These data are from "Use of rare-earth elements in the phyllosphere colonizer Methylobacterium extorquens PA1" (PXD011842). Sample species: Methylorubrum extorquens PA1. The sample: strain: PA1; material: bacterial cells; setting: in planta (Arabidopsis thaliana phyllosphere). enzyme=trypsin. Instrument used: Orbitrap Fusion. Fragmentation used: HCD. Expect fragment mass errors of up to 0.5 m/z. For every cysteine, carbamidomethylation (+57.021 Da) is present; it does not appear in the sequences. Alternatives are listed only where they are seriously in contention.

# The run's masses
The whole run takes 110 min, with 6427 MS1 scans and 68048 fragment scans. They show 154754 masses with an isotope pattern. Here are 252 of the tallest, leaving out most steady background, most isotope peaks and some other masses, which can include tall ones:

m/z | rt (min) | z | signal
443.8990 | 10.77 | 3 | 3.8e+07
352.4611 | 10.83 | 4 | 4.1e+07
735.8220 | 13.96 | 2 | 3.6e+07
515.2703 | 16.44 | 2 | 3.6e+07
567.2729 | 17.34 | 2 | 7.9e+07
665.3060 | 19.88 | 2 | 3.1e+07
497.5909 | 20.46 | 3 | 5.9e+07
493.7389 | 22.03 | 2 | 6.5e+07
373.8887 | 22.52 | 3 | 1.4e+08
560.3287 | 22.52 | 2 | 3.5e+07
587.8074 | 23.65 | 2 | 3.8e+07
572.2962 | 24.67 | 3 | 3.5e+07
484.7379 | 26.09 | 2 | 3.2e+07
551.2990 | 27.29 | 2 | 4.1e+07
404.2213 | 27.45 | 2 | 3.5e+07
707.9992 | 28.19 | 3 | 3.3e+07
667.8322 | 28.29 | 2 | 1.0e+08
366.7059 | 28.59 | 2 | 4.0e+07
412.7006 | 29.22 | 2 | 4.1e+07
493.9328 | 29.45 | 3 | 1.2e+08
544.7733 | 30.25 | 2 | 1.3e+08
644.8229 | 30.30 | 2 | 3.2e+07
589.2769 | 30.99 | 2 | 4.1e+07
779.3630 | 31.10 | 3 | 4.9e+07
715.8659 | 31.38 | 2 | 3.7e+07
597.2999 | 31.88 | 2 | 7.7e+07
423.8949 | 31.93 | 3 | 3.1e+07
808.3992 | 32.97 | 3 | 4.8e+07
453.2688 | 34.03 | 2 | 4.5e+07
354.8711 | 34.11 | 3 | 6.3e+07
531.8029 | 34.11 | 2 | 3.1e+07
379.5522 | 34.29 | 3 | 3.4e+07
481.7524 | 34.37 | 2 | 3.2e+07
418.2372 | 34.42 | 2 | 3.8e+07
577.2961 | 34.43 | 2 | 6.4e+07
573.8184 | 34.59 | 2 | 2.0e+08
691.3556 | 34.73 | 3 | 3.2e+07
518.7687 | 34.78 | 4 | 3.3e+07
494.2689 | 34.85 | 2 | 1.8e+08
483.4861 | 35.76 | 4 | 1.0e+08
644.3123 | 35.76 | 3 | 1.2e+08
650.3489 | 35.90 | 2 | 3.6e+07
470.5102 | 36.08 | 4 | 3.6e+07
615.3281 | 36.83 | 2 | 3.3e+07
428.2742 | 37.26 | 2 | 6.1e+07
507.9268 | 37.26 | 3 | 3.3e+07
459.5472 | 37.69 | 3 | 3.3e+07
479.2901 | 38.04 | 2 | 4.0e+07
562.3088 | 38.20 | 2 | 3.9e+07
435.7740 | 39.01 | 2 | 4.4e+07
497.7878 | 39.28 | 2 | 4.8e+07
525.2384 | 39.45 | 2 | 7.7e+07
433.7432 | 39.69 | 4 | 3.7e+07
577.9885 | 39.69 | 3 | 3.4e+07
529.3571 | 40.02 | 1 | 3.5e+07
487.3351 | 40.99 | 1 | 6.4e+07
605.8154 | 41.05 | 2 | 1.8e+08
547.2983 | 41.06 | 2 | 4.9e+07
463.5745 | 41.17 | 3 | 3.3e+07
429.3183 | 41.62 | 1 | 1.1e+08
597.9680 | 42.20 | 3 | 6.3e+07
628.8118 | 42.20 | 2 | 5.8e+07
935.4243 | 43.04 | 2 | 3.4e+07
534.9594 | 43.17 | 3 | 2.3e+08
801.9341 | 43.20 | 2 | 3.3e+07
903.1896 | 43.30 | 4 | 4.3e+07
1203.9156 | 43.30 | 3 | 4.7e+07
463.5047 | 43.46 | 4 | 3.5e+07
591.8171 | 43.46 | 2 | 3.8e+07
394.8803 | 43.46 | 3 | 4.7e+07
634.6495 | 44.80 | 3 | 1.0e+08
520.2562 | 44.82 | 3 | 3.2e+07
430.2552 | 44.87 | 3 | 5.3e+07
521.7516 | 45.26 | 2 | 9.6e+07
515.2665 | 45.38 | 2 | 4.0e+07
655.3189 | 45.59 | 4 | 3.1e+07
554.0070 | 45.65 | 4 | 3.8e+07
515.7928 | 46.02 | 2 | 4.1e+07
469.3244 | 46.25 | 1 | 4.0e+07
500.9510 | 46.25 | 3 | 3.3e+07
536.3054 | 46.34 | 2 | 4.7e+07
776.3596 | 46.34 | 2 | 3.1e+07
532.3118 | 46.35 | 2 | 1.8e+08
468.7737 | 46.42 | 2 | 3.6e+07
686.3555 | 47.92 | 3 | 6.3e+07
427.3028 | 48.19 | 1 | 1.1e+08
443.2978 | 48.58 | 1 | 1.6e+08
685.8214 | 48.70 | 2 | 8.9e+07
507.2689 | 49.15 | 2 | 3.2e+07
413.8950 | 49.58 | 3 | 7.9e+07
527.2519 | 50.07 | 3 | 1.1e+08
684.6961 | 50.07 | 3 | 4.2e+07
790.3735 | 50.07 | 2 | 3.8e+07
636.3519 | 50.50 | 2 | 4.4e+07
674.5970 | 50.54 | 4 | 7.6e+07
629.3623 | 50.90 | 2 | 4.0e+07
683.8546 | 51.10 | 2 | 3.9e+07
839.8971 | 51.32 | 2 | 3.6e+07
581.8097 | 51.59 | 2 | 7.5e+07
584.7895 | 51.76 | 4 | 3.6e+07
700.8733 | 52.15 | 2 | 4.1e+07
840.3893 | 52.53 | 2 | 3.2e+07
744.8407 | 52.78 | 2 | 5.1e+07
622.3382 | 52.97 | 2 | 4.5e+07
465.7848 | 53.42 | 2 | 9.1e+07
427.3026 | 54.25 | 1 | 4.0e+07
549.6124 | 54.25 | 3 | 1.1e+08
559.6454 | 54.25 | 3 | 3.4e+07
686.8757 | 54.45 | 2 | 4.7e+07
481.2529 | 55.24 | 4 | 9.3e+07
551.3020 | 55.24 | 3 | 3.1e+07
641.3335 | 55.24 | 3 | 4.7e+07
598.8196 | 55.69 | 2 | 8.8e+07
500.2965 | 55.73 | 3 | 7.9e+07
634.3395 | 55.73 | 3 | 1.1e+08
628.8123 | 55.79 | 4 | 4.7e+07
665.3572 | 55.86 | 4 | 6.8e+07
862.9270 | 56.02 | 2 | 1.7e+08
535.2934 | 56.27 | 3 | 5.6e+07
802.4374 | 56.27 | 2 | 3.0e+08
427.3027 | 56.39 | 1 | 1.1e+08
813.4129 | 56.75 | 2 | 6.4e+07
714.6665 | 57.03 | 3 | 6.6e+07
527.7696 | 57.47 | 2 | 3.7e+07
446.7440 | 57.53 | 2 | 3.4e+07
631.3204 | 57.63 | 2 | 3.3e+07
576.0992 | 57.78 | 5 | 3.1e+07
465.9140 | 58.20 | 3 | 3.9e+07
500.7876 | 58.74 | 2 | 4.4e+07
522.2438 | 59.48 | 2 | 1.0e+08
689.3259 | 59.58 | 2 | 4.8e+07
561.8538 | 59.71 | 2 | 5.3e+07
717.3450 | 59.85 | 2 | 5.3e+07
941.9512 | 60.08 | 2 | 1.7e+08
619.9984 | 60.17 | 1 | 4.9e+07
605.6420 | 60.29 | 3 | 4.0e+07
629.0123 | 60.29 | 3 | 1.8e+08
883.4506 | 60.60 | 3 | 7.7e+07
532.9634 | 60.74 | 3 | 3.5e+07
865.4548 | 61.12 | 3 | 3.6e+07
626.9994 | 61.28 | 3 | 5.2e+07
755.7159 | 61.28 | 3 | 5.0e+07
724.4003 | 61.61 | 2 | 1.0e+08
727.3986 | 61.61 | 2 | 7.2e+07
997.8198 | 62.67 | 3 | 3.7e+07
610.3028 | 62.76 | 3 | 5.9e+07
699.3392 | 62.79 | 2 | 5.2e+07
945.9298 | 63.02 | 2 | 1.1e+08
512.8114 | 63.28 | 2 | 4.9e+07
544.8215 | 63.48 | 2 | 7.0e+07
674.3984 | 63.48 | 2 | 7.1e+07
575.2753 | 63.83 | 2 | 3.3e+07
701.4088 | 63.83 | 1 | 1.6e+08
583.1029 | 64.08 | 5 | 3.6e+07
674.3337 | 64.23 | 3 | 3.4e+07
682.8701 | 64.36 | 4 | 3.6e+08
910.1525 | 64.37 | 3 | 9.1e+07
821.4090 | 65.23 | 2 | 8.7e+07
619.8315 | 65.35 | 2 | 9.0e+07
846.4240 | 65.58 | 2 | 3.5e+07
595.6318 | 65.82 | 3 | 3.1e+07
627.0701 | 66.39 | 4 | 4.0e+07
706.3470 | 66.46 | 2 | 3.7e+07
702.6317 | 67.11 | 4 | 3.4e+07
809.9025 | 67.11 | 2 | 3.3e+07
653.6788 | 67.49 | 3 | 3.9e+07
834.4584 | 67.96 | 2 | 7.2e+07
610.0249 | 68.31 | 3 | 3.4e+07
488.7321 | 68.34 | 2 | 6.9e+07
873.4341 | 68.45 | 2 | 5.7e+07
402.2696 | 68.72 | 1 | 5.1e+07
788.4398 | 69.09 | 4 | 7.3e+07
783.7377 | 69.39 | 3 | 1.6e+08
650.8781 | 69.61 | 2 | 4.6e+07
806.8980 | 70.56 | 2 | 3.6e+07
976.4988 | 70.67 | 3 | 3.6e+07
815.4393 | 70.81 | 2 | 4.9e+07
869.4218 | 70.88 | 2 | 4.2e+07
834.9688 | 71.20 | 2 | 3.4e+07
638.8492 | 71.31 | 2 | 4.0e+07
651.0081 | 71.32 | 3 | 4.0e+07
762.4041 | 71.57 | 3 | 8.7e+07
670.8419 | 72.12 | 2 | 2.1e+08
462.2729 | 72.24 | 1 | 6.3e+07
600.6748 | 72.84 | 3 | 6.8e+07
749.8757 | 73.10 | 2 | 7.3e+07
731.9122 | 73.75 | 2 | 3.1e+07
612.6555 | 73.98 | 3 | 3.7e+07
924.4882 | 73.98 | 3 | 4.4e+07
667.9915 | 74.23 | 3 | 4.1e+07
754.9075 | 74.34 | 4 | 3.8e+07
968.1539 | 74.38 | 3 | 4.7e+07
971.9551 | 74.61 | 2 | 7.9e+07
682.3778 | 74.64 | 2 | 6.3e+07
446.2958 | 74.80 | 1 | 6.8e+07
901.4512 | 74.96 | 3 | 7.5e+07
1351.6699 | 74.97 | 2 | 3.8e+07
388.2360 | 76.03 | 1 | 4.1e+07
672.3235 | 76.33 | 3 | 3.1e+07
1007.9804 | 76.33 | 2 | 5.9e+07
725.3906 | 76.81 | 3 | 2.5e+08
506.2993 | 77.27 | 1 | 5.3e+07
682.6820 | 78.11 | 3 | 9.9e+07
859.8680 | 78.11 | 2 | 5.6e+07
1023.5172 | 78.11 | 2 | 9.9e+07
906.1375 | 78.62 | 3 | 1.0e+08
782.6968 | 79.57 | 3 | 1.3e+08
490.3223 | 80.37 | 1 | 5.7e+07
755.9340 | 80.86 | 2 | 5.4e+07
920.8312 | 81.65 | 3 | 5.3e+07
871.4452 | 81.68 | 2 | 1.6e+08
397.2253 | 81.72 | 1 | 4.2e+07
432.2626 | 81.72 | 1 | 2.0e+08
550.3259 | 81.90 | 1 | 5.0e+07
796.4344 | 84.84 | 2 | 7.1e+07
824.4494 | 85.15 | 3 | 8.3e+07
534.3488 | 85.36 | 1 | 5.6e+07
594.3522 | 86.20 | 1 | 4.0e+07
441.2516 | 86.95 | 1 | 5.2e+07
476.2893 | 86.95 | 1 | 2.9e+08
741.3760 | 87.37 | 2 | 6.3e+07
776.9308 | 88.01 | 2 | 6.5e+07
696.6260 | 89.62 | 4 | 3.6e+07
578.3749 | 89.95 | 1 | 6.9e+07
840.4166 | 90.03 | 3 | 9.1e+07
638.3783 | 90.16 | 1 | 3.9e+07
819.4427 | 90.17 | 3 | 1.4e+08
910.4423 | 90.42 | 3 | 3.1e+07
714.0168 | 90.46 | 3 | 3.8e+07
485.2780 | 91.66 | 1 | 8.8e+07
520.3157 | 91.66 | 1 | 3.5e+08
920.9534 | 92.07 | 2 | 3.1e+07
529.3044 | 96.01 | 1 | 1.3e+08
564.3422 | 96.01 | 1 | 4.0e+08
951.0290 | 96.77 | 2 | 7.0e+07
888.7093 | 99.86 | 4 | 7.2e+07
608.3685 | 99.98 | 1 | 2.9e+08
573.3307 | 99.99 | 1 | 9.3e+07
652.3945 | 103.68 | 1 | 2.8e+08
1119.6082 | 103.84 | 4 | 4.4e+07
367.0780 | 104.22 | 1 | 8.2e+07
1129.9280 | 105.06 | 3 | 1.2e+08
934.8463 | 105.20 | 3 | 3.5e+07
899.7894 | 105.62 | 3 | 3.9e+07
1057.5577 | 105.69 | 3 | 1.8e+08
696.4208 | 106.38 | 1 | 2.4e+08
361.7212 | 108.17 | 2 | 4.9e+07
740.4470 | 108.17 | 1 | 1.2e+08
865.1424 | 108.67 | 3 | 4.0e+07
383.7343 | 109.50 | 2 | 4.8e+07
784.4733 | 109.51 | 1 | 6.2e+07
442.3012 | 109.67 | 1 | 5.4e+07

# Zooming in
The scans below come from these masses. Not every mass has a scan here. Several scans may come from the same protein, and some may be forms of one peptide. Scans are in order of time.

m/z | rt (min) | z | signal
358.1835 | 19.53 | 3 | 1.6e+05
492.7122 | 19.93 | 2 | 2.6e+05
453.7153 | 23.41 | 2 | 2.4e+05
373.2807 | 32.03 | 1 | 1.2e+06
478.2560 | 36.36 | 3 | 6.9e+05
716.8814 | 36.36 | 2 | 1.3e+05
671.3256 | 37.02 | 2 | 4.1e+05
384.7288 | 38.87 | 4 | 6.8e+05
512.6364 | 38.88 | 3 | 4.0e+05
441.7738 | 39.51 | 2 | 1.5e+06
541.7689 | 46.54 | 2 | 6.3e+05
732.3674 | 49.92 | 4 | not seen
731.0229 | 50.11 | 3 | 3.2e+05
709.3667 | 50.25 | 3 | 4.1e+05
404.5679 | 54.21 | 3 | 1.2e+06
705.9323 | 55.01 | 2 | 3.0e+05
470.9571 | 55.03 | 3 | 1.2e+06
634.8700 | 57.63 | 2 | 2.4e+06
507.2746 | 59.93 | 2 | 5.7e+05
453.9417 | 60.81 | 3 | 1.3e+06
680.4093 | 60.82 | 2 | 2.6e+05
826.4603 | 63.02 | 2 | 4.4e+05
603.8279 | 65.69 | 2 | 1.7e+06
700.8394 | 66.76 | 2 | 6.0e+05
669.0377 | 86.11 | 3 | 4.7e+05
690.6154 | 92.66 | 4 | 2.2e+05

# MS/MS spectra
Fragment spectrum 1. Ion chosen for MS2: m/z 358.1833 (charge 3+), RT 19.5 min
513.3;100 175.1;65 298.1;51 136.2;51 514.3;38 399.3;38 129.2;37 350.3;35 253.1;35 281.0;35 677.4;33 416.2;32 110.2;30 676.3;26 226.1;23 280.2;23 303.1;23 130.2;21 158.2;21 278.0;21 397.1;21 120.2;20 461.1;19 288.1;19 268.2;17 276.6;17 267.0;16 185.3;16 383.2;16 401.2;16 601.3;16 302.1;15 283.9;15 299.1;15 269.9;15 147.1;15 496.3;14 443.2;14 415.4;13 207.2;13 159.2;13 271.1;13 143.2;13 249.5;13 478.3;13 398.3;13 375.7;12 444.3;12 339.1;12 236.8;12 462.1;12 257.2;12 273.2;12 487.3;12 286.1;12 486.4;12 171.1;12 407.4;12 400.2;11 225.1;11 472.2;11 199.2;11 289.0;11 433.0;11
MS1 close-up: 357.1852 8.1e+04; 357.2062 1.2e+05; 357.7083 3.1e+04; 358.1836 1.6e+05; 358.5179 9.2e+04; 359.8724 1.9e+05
Plausible peptides: {"VCHYPQIR": "99%"}
Source protein: DNA polymerase I (polA, B7KNU4, Methylorubrum extorquens)
Fragment annotation: 110.2 immonium H | 136.2 immonium Y | 175.1 y(1) | 199.2 b(3)^2 | 257.2 y(4)^2 | 281.0 b(4)^2 | 288.1 y(2) | 397.1 b(3) | 407.4 y(6)^2 | 416.2 y(3) | 487.3 y(7)^2 | 513.3 y(4) | 514.3 y(4) isotope | 676.3 y(5)

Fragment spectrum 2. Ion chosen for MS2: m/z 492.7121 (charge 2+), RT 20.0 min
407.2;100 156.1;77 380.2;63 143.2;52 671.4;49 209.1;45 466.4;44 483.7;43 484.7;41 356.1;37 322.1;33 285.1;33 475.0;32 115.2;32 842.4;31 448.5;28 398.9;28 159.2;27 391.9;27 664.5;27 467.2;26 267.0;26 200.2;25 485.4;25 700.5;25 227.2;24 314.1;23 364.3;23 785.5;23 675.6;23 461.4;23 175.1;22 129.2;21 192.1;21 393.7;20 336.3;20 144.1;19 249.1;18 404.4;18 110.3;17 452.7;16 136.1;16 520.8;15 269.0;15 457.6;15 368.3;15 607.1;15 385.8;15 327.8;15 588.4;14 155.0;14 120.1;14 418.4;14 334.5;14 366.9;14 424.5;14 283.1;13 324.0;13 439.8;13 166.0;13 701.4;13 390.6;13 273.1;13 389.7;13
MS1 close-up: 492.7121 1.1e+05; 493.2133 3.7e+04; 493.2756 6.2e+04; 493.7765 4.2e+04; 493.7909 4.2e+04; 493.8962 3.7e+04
Plausible peptides: {"AAGNWEEAH": "99%"}
Source protein: DNA polymerase I (polA, B7KNU4, Methylorubrum extorquens)
Fragment annotation: 110.3 immonium H | 115.2 a(2) | 143.2 b(2) | 156.1 y(1) | 159.2 immonium W | 200.2 b(3) | 209.1 y(2)-H2O | 227.2 y(2) | 314.1 b(4) | 336.3 y(5)^2 | 356.1 y(3) | 483.7 precursor-H2O^2 | 485.4 y(4) | 671.4 y(5) | 785.5 y(6) | 842.4 y(7)

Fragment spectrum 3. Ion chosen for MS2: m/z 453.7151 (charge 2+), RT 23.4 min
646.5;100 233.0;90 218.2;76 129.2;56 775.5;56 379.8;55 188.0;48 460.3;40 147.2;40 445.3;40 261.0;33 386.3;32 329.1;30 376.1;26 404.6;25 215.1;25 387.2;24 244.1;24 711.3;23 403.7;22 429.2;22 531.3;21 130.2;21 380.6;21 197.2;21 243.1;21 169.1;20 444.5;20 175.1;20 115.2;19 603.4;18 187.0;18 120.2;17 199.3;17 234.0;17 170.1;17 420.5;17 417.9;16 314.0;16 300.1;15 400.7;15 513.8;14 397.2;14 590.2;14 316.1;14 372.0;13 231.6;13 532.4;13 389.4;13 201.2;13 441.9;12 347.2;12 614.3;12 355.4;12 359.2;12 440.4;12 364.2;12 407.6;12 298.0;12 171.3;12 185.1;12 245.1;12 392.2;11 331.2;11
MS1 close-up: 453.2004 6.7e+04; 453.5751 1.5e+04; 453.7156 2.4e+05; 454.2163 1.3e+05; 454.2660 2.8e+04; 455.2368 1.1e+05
Plausible peptides: {"MEDALEAK": "99%"}
Source protein: DNA polymerase I (polA, B7KNU4, Methylorubrum extorquens)
Fragment annotation: 129.2 y(1)-H2O | 147.2 y(1) | 201.2 y(2)-NH3 | 218.2 y(2) | 233.0 a(2) | 243.1 b(2)-H2O | 261.0 b(2) | 347.2 y(3) | 376.1 b(3) | 429.2 b(4)-H2O | 460.3 y(4) | 531.3 y(5) | 646.5 y(6) | 775.5 y(7)

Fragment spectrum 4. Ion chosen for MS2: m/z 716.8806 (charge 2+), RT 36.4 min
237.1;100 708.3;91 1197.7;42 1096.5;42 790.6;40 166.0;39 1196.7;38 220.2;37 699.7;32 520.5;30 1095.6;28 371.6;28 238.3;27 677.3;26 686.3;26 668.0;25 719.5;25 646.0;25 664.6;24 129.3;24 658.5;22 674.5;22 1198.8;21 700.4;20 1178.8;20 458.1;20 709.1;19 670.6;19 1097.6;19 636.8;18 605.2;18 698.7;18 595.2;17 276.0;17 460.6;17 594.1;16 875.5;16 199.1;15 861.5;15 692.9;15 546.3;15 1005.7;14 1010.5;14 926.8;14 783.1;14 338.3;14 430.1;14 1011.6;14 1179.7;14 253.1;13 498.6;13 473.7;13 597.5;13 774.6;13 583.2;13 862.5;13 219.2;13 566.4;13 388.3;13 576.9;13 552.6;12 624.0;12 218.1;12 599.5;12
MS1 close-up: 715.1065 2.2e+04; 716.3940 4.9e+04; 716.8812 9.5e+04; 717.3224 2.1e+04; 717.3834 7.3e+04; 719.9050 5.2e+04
Plausible peptides: {"VHTSFALAATTTGR": "90%"}
Source protein: DNA polymerase I (polA, B7KNU4, Methylorubrum extorquens)
Fragment annotation: 237.1 b(2) | 338.3 b(3) | 677.3 y(7) | 708.3 precursor-H2O^2 | 790.6 y(8) | 861.5 y(9) | 1095.6 y(11) | 1196.7 y(12)

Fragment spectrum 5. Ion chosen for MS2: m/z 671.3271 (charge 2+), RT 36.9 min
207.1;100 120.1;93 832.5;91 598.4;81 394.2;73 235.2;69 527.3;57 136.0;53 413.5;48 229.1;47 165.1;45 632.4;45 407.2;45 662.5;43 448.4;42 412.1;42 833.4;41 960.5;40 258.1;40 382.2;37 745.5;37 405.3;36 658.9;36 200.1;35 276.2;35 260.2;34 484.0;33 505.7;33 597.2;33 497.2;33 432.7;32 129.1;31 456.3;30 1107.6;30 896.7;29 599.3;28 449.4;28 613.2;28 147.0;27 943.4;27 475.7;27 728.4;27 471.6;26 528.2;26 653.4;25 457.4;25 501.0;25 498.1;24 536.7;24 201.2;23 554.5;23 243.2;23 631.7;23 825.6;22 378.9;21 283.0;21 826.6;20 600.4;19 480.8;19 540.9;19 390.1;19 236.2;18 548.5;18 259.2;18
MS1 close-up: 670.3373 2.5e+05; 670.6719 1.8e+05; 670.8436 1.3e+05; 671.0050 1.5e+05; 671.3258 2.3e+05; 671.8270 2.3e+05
Plausible peptides: {"AYFQSINQDQK": "99%"}
Source protein: DNA polymerase I (polA, B7KNU4, Methylorubrum extorquens)
Fragment annotation: 120.1 immonium F | 136.0 immonium Y | 147.0 y(1) | 207.1 a(2) | 235.2 b(2) | 382.2 b(3) | 390.1 y(3) | 480.8 y(8)^2 | 554.5 y(9)^2 | 597.2 b(5) | 632.4 y(5) | 662.5 precursor-H2O^2 | 728.4 y(6)-NH3 | 745.5 y(6) | 832.5 y(7) | 833.4 y(7) isotope | 943.4 y(8)-NH3 | 960.5 y(8) | 1107.6 y(9)

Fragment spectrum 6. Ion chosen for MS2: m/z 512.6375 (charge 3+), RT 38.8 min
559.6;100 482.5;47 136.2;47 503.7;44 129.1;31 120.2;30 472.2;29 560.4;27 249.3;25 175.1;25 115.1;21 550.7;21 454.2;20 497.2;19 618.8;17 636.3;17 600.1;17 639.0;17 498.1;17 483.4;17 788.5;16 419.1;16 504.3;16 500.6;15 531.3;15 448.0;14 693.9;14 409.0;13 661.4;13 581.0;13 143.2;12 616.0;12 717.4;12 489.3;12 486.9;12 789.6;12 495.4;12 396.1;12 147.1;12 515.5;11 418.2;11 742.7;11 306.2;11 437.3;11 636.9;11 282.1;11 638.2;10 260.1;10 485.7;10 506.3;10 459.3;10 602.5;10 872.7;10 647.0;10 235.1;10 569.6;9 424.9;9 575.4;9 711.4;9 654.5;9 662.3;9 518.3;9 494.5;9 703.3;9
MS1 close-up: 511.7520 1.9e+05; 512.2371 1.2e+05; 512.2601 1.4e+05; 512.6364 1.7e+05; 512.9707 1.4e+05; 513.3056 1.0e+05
Plausible peptides: {"AAYIPLAHVKPEVK": "99%"}
Source protein: DNA polymerase I (polA, B7KNU4, Methylorubrum extorquens)
Fragment annotation: 129.1 y(1)-H2O | 136.2 immonium Y | 147.1 y(1) | 306.2 b(3) | 419.1 b(4) or b(8)^2 | 454.2 y(8)^2 or y(4)-H2O | 472.2 y(4) | 559.6 y(10)^2 | 616.0 y(11)^2

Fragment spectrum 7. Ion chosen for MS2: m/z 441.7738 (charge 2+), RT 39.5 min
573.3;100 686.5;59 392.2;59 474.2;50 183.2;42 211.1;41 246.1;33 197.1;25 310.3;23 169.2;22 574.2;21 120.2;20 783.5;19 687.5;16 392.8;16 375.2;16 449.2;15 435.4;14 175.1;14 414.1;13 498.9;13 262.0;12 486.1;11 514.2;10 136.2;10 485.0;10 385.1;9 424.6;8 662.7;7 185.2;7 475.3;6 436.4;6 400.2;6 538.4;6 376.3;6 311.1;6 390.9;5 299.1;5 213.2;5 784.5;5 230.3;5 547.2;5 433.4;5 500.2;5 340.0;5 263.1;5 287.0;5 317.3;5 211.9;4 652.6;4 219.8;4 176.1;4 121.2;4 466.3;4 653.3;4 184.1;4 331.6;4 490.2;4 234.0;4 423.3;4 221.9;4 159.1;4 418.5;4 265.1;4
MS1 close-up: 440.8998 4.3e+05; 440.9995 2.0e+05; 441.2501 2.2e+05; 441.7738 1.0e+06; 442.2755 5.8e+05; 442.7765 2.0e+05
Plausible peptides: {"VPLVVEAR": "99%"}
Source protein: DNA polymerase I (polA, B7KNU4, Methylorubrum extorquens)
Fragment annotation: 169.2 a(2) | 175.1 y(1) | 197.1 b(2) | 246.1 y(2) | 310.3 b(3) | 375.2 y(3) | 376.3 y(3) isotope | 392.2 y(7)^2 | 474.2 y(4) | 475.3 y(4) isotope | 573.3 y(5) | 574.2 y(5) isotope | 686.5 y(6) | 687.5 y(6) isotope | 783.5 y(7) | 784.5 y(7) isotope

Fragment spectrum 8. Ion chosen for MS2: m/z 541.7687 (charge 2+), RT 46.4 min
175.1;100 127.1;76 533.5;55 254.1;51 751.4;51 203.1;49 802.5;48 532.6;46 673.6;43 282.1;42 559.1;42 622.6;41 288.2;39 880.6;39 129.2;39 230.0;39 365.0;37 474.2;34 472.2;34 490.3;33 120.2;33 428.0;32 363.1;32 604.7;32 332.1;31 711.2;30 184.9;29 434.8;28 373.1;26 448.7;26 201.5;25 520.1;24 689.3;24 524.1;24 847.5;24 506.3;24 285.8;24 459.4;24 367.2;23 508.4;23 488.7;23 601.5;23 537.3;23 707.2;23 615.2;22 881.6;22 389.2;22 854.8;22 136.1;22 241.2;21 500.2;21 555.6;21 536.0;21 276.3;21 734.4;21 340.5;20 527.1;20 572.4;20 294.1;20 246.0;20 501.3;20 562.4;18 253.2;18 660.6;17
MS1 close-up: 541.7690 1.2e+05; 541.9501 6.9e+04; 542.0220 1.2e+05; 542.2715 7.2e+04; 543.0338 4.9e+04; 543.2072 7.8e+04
Plausible peptides: {"AMEFNTLTR": "99%"}
Source protein: DNA polymerase I (polA, B7KNU4, Methylorubrum extorquens)
Fragment annotation: 120.2 immonium F | 175.1 y(1) or a(2) | 203.1 b(2) | 276.3 y(2) | 332.1 b(3) | 389.2 y(3) | 490.3 y(4) | 506.3 y(8)^2 | 532.6 precursor-H2O^2 | 604.7 y(5) | 734.4 y(6)-NH3 | 751.4 y(6) | 880.6 y(7) | 881.6 y(7) isotope

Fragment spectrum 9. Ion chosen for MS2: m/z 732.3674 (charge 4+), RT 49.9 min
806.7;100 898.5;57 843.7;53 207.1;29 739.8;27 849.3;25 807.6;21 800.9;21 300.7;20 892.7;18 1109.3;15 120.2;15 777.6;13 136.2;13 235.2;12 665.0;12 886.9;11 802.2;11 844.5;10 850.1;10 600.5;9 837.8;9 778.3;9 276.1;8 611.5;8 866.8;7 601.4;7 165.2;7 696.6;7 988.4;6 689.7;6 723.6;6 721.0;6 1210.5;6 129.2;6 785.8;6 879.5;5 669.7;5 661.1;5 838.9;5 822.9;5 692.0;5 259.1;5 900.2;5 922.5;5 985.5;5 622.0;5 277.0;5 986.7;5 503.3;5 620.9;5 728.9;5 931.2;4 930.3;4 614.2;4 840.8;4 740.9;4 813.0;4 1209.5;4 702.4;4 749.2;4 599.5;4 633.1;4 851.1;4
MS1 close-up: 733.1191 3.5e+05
Plausible peptides: {"AYFQSINQDQKYNTRPSDGLPTGAVR": "99%"}
Source protein: DNA polymerase I (polA, B7KNU4, Methylorubrum extorquens)
Fragment annotation: 120.2 immonium F | 136.2 immonium Y | 207.1 a(2) | 235.2 b(2) | 300.7 y(6)^2 | 503.3 y(5) | 600.5 y(6) | 721.0 y(14)^2 | 739.8 y(20)^3 | 777.6 y(21)^3 | 800.9 b(13)^2 | 802.2 y(15)^2 | 806.7 y(22)^3 | 849.3 y(23)^3 | 866.8 y(16)^2 | 898.5 y(24)^3 | 1109.3 y(20)^2

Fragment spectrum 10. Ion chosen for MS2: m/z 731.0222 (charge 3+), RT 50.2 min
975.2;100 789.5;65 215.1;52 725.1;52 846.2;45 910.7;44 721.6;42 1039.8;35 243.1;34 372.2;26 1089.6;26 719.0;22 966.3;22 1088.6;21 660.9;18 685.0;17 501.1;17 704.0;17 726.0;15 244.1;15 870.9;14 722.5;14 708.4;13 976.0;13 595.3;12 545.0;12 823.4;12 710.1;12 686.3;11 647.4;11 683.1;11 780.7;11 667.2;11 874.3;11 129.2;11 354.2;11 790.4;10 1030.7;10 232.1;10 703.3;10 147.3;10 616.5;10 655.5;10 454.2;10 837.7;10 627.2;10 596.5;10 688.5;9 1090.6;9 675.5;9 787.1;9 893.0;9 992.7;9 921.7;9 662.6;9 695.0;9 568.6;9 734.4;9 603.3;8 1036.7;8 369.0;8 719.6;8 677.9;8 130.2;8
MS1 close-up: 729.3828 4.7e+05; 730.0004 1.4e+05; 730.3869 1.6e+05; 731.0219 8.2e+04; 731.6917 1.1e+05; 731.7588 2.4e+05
Plausible peptides: {"LEEEIQEDAGERFQVSSPK": "99%"}
Source protein: DNA polymerase I (polA, B7KNU4, Methylorubrum extorquens)
Fragment annotation: 215.1 a(2) | 243.1 b(2) | 244.1 y(2) | 354.2 b(3)-H2O | 372.2 b(3) | 501.1 b(4) | 603.3 y(11)^2 | 660.9 y(12)^2 | 789.5 y(14)^2 | 846.2 y(15)^2 | 910.7 y(16)^2 | 975.2 y(17)^2 | 1039.8 y(18)^2

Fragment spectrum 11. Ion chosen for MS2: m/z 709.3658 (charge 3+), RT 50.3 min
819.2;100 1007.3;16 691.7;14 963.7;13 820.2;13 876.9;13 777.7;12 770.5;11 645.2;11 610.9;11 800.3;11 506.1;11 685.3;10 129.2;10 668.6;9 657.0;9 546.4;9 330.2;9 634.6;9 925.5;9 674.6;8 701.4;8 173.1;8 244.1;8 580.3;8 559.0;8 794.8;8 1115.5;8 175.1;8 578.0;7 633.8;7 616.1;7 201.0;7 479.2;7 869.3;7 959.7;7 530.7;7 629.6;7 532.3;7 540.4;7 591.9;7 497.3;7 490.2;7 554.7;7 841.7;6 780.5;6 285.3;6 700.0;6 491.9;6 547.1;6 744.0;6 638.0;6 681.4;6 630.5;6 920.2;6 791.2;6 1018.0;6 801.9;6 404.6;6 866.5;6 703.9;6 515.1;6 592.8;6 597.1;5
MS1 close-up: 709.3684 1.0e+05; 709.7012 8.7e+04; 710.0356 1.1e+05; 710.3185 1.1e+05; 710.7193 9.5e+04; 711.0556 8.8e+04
Plausible peptides: {"LSSSDPNLQNIPIRTEEGR": "99%"}
Source protein: DNA polymerase I (polA, B7KNU4, Methylorubrum extorquens)
Fragment annotation: 173.1 a(2) | 175.1 y(1) | 201.0 b(2) | 546.4 y(14)^3 | 657.0 y(11)^2 | 701.4 b(7) | 770.5 y(13)^2 | 819.2 y(14)^2 or b(15)^2 | 876.9 y(15)^2 | 920.2 y(16)^2 | 963.7 y(17)^2 | 1007.3 y(18)^2

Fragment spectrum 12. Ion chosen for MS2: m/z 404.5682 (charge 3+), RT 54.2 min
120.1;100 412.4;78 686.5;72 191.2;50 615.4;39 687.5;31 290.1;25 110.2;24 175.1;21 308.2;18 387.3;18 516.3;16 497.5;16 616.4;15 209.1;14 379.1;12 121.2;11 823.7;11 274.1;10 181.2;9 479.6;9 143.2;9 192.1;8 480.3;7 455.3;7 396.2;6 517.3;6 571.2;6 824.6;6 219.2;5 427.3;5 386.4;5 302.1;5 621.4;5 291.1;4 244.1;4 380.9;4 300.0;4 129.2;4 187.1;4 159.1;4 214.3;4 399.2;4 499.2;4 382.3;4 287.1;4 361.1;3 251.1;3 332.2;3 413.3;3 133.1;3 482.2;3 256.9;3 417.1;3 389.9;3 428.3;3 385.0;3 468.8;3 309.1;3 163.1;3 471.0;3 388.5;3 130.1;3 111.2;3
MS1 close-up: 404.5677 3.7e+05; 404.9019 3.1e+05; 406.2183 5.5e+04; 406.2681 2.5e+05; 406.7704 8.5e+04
Plausible peptides: {"AFGLHAVELVR": "99%"}
Source protein: DNA polymerase I (polA, B7KNU4, Methylorubrum extorquens)
Fragment annotation: 120.1 immonium F | 175.1 y(1) | 191.2 a(2) | 219.2 b(2) | 274.1 y(2) | 290.1 b(6)-H2O^2 | 308.2 y(5)^2 | 387.3 y(3) | 412.4 y(7)^2 | 468.8 y(8)^2 | 497.5 y(9)^2 | 516.3 y(4) | 517.3 y(4) isotope | 615.4 y(5) | 616.4 y(5) isotope | 686.5 y(6) | 687.5 y(6) isotope

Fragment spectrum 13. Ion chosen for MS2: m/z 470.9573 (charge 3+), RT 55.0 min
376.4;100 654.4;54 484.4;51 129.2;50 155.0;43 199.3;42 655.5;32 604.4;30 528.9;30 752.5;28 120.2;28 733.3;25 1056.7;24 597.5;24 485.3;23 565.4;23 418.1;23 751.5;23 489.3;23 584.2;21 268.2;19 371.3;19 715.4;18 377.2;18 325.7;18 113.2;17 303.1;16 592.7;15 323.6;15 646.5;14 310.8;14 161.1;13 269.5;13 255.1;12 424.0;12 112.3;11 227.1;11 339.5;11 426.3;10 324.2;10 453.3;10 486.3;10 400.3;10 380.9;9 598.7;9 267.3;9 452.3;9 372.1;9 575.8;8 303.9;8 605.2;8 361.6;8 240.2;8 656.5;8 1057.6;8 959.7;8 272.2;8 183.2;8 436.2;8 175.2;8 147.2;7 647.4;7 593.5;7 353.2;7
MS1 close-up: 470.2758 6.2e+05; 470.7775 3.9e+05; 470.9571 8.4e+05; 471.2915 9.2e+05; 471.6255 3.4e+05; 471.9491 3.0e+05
Plausible peptides: {"LLKPLLEDAGTLK": "99%"}
Source protein: DNA polymerase I (polA, B7KNU4, Methylorubrum extorquens)
Fragment annotation: 129.2 y(1)-H2O | 147.2 y(1) | 199.3 a(2) | 227.1 b(2) | 303.1 y(6)^2 | 400.3 y(4)-H2O | 424.0 y(8)^2 | 452.3 b(4) | 489.3 y(5) | 528.9 y(10)^2 | 565.4 b(5) | 604.4 y(6) | 605.2 y(6) isotope | 733.3 y(7) | 959.7 y(9) | 1056.7 y(10) | 1057.6 y(10) isotope

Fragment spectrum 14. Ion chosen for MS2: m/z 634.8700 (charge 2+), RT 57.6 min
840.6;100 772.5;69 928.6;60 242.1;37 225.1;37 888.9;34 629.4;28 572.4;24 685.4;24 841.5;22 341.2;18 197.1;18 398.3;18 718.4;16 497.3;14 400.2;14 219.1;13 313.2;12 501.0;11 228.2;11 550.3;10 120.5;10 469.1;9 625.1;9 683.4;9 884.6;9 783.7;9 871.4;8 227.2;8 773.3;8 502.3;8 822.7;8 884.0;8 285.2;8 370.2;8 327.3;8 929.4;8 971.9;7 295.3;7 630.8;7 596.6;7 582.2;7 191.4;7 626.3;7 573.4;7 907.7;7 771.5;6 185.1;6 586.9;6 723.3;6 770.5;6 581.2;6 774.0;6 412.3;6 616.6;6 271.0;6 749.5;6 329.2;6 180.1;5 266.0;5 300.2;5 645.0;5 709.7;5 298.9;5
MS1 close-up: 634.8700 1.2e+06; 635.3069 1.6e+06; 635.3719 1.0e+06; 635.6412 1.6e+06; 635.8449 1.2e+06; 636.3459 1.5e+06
Plausible peptides: {"AGLVGVSLATAPGR": "99%"}
Source protein: DNA polymerase I (polA, B7KNU4, Methylorubrum extorquens)
Fragment annotation: 242.1 b(3) | 313.2 a(4) | 329.2 y(3) | 341.2 b(4) | 370.2 a(5) | 398.3 b(5) | 400.2 y(4) | 497.3 b(6) | 572.4 y(6) | 573.4 y(6) isotope | 685.4 y(7) | 772.5 y(8) | 773.3 y(8) isotope | 871.4 y(9) | 928.6 y(10) | 929.4 y(10) isotope

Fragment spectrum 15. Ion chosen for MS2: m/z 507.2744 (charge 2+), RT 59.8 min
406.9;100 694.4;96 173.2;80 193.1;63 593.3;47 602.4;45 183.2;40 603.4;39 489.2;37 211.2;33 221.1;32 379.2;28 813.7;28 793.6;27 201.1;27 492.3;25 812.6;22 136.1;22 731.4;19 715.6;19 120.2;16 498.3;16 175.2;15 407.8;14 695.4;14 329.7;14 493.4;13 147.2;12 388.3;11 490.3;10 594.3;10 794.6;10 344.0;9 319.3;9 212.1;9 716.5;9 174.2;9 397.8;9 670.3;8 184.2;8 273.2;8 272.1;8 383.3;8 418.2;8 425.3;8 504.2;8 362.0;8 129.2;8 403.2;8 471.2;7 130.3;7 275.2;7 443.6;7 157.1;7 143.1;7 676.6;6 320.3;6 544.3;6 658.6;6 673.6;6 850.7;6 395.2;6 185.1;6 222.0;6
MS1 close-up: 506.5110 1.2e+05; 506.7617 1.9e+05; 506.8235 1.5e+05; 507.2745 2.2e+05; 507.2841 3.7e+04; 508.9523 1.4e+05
Plausible peptides: {"GYVTTLFGR": "99%"}
Source protein: DNA polymerase I (polA, B7KNU4, Methylorubrum extorquens)
Fragment annotation: 120.2 immonium F | 136.1 immonium Y | 157.1 y(1)-H2O | 175.2 y(1) | 193.1 a(2) | 221.1 b(2) | 379.2 y(3) | 403.2 b(4)-H2O | 492.3 y(4) | 498.3 precursor-H2O^2 | 504.2 b(5)-H2O | 593.3 y(5) | 594.3 y(5) isotope | 694.4 y(6) | 695.4 y(6) isotope | 793.6 y(7) | 794.6 y(7) isotope

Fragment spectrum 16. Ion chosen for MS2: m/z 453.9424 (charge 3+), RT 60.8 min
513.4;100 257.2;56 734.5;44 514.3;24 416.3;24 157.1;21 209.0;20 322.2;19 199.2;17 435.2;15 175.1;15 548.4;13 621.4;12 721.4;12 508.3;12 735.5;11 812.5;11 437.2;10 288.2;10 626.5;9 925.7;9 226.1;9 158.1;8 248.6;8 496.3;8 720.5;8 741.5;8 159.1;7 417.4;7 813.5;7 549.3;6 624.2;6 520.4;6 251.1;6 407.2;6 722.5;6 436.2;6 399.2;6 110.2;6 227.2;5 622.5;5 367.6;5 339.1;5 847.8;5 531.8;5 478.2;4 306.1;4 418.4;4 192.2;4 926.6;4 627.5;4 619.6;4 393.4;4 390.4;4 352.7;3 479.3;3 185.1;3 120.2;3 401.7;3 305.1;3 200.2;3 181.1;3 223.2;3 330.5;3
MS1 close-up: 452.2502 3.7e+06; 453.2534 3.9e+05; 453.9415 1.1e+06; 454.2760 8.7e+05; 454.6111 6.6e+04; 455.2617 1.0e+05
Plausible peptides: {"LLAHIADIPQLR": "99%"}
Source protein: DNA polymerase I (polA, B7KNU4, Methylorubrum extorquens)
Fragment annotation: 110.2 immonium H | 157.1 y(1)-H2O | 175.1 y(1) | 199.2 a(2) | 257.2 y(4)^2 | 288.2 y(2) | 399.2 y(3)-NH3 | 416.3 y(3) | 417.4 y(3) isotope | 435.2 b(4) | 436.2 b(4) isotope | 496.3 y(4)-NH3 | 513.4 y(4) | 514.3 y(4) isotope | 520.4 a(5) | 531.8 y(9)^2 | 548.4 b(5) | 626.5 y(5) | 627.5 y(5) isotope | 734.5 b(7) | 735.5 b(7) isotope | 741.5 y(6) | 812.5 y(7) | 813.5 y(7) isotope

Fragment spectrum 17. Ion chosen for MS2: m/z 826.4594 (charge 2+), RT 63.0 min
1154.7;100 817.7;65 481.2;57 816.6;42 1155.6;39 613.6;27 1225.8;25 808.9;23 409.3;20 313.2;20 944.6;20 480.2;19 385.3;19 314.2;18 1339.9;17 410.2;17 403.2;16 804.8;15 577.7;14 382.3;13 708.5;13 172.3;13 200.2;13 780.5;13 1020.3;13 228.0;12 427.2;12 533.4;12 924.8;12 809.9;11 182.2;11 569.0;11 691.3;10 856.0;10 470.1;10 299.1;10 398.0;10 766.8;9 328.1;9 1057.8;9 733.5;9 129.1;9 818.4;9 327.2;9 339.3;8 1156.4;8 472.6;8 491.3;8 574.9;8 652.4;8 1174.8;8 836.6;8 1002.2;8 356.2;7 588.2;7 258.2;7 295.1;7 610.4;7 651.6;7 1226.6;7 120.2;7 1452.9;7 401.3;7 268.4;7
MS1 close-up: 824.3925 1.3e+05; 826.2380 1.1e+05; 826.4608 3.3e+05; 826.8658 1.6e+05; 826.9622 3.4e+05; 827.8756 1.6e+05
Plausible peptides: {"QAINAPIQGTAADIIR": "99%"}
Source protein: DNA polymerase I (polA, B7KNU4, Methylorubrum extorquens)
Fragment annotation: 172.3 a(2) | 182.2 b(2)-H2O | 200.2 b(2) | 313.2 b(3) | 401.3 y(3) | 409.3 b(4)-H2O | 427.2 b(4) | 613.6 y(12)^2 | 708.5 b(7) | 816.6 y(8) | 817.7 precursor-H2O^2 | 836.6 b(8) | 944.6 y(9) | 1057.8 y(10) | 1154.7 y(11) | 1155.6 y(11) isotope | 1225.8 y(12) | 1226.6 y(12) isotope | 1339.9 y(13) | 1452.9 y(14)

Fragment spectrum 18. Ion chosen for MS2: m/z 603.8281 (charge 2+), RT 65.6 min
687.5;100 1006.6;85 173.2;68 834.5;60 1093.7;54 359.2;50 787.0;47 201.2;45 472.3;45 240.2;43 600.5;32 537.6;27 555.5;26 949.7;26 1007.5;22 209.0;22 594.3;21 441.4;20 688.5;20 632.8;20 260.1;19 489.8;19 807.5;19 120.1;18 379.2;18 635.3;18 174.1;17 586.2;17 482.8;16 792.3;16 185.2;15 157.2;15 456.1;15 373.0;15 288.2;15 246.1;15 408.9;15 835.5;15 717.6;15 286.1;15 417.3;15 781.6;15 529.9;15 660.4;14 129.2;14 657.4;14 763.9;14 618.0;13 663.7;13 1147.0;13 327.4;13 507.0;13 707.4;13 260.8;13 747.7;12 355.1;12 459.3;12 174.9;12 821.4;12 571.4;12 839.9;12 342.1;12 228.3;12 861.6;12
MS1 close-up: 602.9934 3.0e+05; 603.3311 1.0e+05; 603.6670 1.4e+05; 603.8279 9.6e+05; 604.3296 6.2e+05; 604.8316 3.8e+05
Plausible peptides: {"LSGDFSQILAR": "99%"}
Source protein: DNA polymerase I (polA, B7KNU4, Methylorubrum extorquens)
Fragment annotation: 120.1 immonium F | 157.2 y(1)-H2O | 173.2 a(2) | 201.2 b(2) | 228.3 y(2)-H2O | 240.2 b(3)-H2O | 246.1 y(2) | 355.1 b(4)-H2O | 359.2 y(3) | 472.3 y(4) | 600.5 y(5) | 687.5 y(6) | 688.5 y(6) isotope | 834.5 y(7) | 835.5 y(7) isotope | 949.7 y(8) | 1006.6 y(9) | 1007.5 y(9) isotope | 1093.7 y(10)

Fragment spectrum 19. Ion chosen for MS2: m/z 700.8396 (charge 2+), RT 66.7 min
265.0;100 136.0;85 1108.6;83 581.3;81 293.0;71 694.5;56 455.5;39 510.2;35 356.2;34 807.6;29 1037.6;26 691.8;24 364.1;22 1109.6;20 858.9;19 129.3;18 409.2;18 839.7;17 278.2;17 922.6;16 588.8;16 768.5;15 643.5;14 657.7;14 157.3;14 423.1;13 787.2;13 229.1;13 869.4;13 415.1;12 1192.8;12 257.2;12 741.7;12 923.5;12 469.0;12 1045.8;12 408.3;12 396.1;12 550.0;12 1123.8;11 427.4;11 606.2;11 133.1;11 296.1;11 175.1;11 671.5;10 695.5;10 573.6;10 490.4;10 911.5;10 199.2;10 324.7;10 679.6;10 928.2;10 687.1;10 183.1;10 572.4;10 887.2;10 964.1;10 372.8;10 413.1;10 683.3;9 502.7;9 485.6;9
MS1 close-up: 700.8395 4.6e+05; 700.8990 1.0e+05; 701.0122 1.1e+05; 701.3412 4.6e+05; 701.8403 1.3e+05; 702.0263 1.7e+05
Plausible peptides: {"YEADDLIATYAR": "99%"}
Source protein: DNA polymerase I (polA, B7KNU4, Methylorubrum extorquens)
Fragment annotation: 175.1 y(1) | 229.1 y(2)-NH3 | 265.0 a(2) | 293.0 b(2) | 364.1 b(3) | 409.2 y(3) | 510.2 y(4) | 581.3 y(5) | 691.8 precursor-H2O^2 | 694.5 y(6) | 695.5 y(6) isotope | 807.6 y(7) | 922.6 y(8) | 923.5 y(8) isotope | 1037.6 y(9) | 1108.6 y(10) | 1109.6 y(10) isotope

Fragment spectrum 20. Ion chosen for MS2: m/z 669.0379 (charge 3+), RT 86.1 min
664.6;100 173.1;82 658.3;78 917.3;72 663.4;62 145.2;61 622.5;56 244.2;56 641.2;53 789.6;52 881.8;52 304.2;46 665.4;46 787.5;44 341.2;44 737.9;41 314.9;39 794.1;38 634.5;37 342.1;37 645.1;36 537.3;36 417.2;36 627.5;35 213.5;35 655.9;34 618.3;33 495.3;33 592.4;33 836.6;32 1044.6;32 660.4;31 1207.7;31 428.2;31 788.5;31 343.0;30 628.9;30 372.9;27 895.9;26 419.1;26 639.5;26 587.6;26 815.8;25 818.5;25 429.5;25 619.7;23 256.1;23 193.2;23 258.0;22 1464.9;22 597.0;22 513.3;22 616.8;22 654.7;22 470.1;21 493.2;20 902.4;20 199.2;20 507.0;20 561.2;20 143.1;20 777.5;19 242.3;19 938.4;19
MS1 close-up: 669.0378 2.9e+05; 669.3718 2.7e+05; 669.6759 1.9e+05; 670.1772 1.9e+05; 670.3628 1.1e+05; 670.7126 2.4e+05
Plausible peptides: {"TAAALIKEYGSLEQLLER": "99%"}
Source protein: DNA polymerase I (polA, B7KNU4, Methylorubrum extorquens)
Fragment annotation: 145.2 a(2) | 173.1 b(2) | 244.2 b(3) | 304.2 y(2) | 417.2 y(3) | 428.2 b(5) | 513.3 y(4)-NH3 or a(6) | 658.3 y(5) | 663.4 precursor-H2O^3 | 787.5 y(6) | 789.6 y(13)^2 | 881.8 y(15)^2 | 917.3 y(16)^2 | 1044.6 y(9) | 1207.7 y(10) | 1464.9 y(12)

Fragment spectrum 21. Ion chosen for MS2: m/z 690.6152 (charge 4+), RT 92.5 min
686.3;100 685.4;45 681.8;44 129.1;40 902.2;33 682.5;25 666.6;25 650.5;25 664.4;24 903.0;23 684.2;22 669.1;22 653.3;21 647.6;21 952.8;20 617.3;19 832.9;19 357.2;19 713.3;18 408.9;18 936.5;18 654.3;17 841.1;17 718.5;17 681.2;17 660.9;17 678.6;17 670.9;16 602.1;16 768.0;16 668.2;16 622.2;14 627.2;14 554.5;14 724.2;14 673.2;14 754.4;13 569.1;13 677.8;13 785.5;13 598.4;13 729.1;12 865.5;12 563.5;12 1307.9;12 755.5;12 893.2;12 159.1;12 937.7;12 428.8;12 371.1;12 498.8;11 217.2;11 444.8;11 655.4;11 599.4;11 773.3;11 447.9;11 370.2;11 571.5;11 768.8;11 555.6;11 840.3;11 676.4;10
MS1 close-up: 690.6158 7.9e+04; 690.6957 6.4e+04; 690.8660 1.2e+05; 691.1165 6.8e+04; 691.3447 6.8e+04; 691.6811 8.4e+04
Plausible peptides: {"KTPSGQWATPATLLEELAQAGHDLPK": "90%"}
Source protein: DNA polymerase I (polA, B7KNU4, Methylorubrum extorquens)
Fragment annotation: 129.1 y(1)-H2O | 159.1 immonium W | 357.2 y(3) | 428.8 b(8)^2 | 563.5 b(11)^2 or y(16)-H2O^3 | 686.3 precursor-H2O^4 | 785.5 b(7) | 865.5 y(8) | 902.2 y(17)^2 | 936.5 y(9) | 952.8 y(18)^2

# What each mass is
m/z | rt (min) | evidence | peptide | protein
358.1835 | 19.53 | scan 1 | VCHYPQIR | polA
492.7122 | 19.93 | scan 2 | AAGNWEEAH | polA
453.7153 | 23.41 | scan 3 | MEDALEAK | polA
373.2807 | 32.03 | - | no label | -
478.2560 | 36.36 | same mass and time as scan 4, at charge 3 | VHTSFALAATTTGR | polA
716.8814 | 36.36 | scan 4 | VHTSFALAATTTGR | polA
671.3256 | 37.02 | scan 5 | AYFQSINQDQK | polA
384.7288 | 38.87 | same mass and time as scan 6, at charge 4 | AAYIPLAHVKPEVK | polA
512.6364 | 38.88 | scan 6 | AAYIPLAHVKPEVK | polA
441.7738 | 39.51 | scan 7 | VPLVVEAR | polA
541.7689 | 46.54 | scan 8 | AMEFNTLTR | polA
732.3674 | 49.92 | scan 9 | AYFQSINQDQKYNTRPSDGLPTGAVR | polA
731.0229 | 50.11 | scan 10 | LEEEIQEDAGERFQVSSPK | polA
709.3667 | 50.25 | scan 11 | LSSSDPNLQNIPIRTEEGR | polA
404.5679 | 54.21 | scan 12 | AFGLHAVELVR | polA
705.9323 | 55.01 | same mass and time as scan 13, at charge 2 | LLKPLLEDAGTLK | polA
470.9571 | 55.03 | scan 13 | LLKPLLEDAGTLK | polA
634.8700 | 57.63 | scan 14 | AGLVGVSLATAPGR | polA
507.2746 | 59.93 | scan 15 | GYVTTLFGR | polA
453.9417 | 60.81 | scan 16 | LLAHIADIPQLR | polA
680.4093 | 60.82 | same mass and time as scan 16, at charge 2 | LLAHIADIPQLR | polA
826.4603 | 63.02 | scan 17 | QAINAPIQGTAADIIR | polA
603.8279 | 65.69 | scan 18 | LSGDFSQILAR | polA
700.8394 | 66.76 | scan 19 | YEADDLIATYAR | polA
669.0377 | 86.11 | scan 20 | TAAALIKEYGSLEQLLER | polA
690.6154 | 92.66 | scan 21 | KTPSGQWATPATLLEELAQAGHDLPK | polA

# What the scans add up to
- Scans 1, 2, 3, 4, 5, 6, 7, 8, 9, 10, 11, 12, 13, 14, 15, 16, 17, 18, 19, 20 and 21: 21 peptides of DNA polymerase I (polA, B7KNU4, Methylorubrum extorquens). These scans cover residues 31-56, 121-143, 231-248, 306-314, 463-490, 520-532, 669-698, 715-740, 770-802, 828-839, 928-944, 957-972, 978-985 and 1031-1047 of its 1047 residues.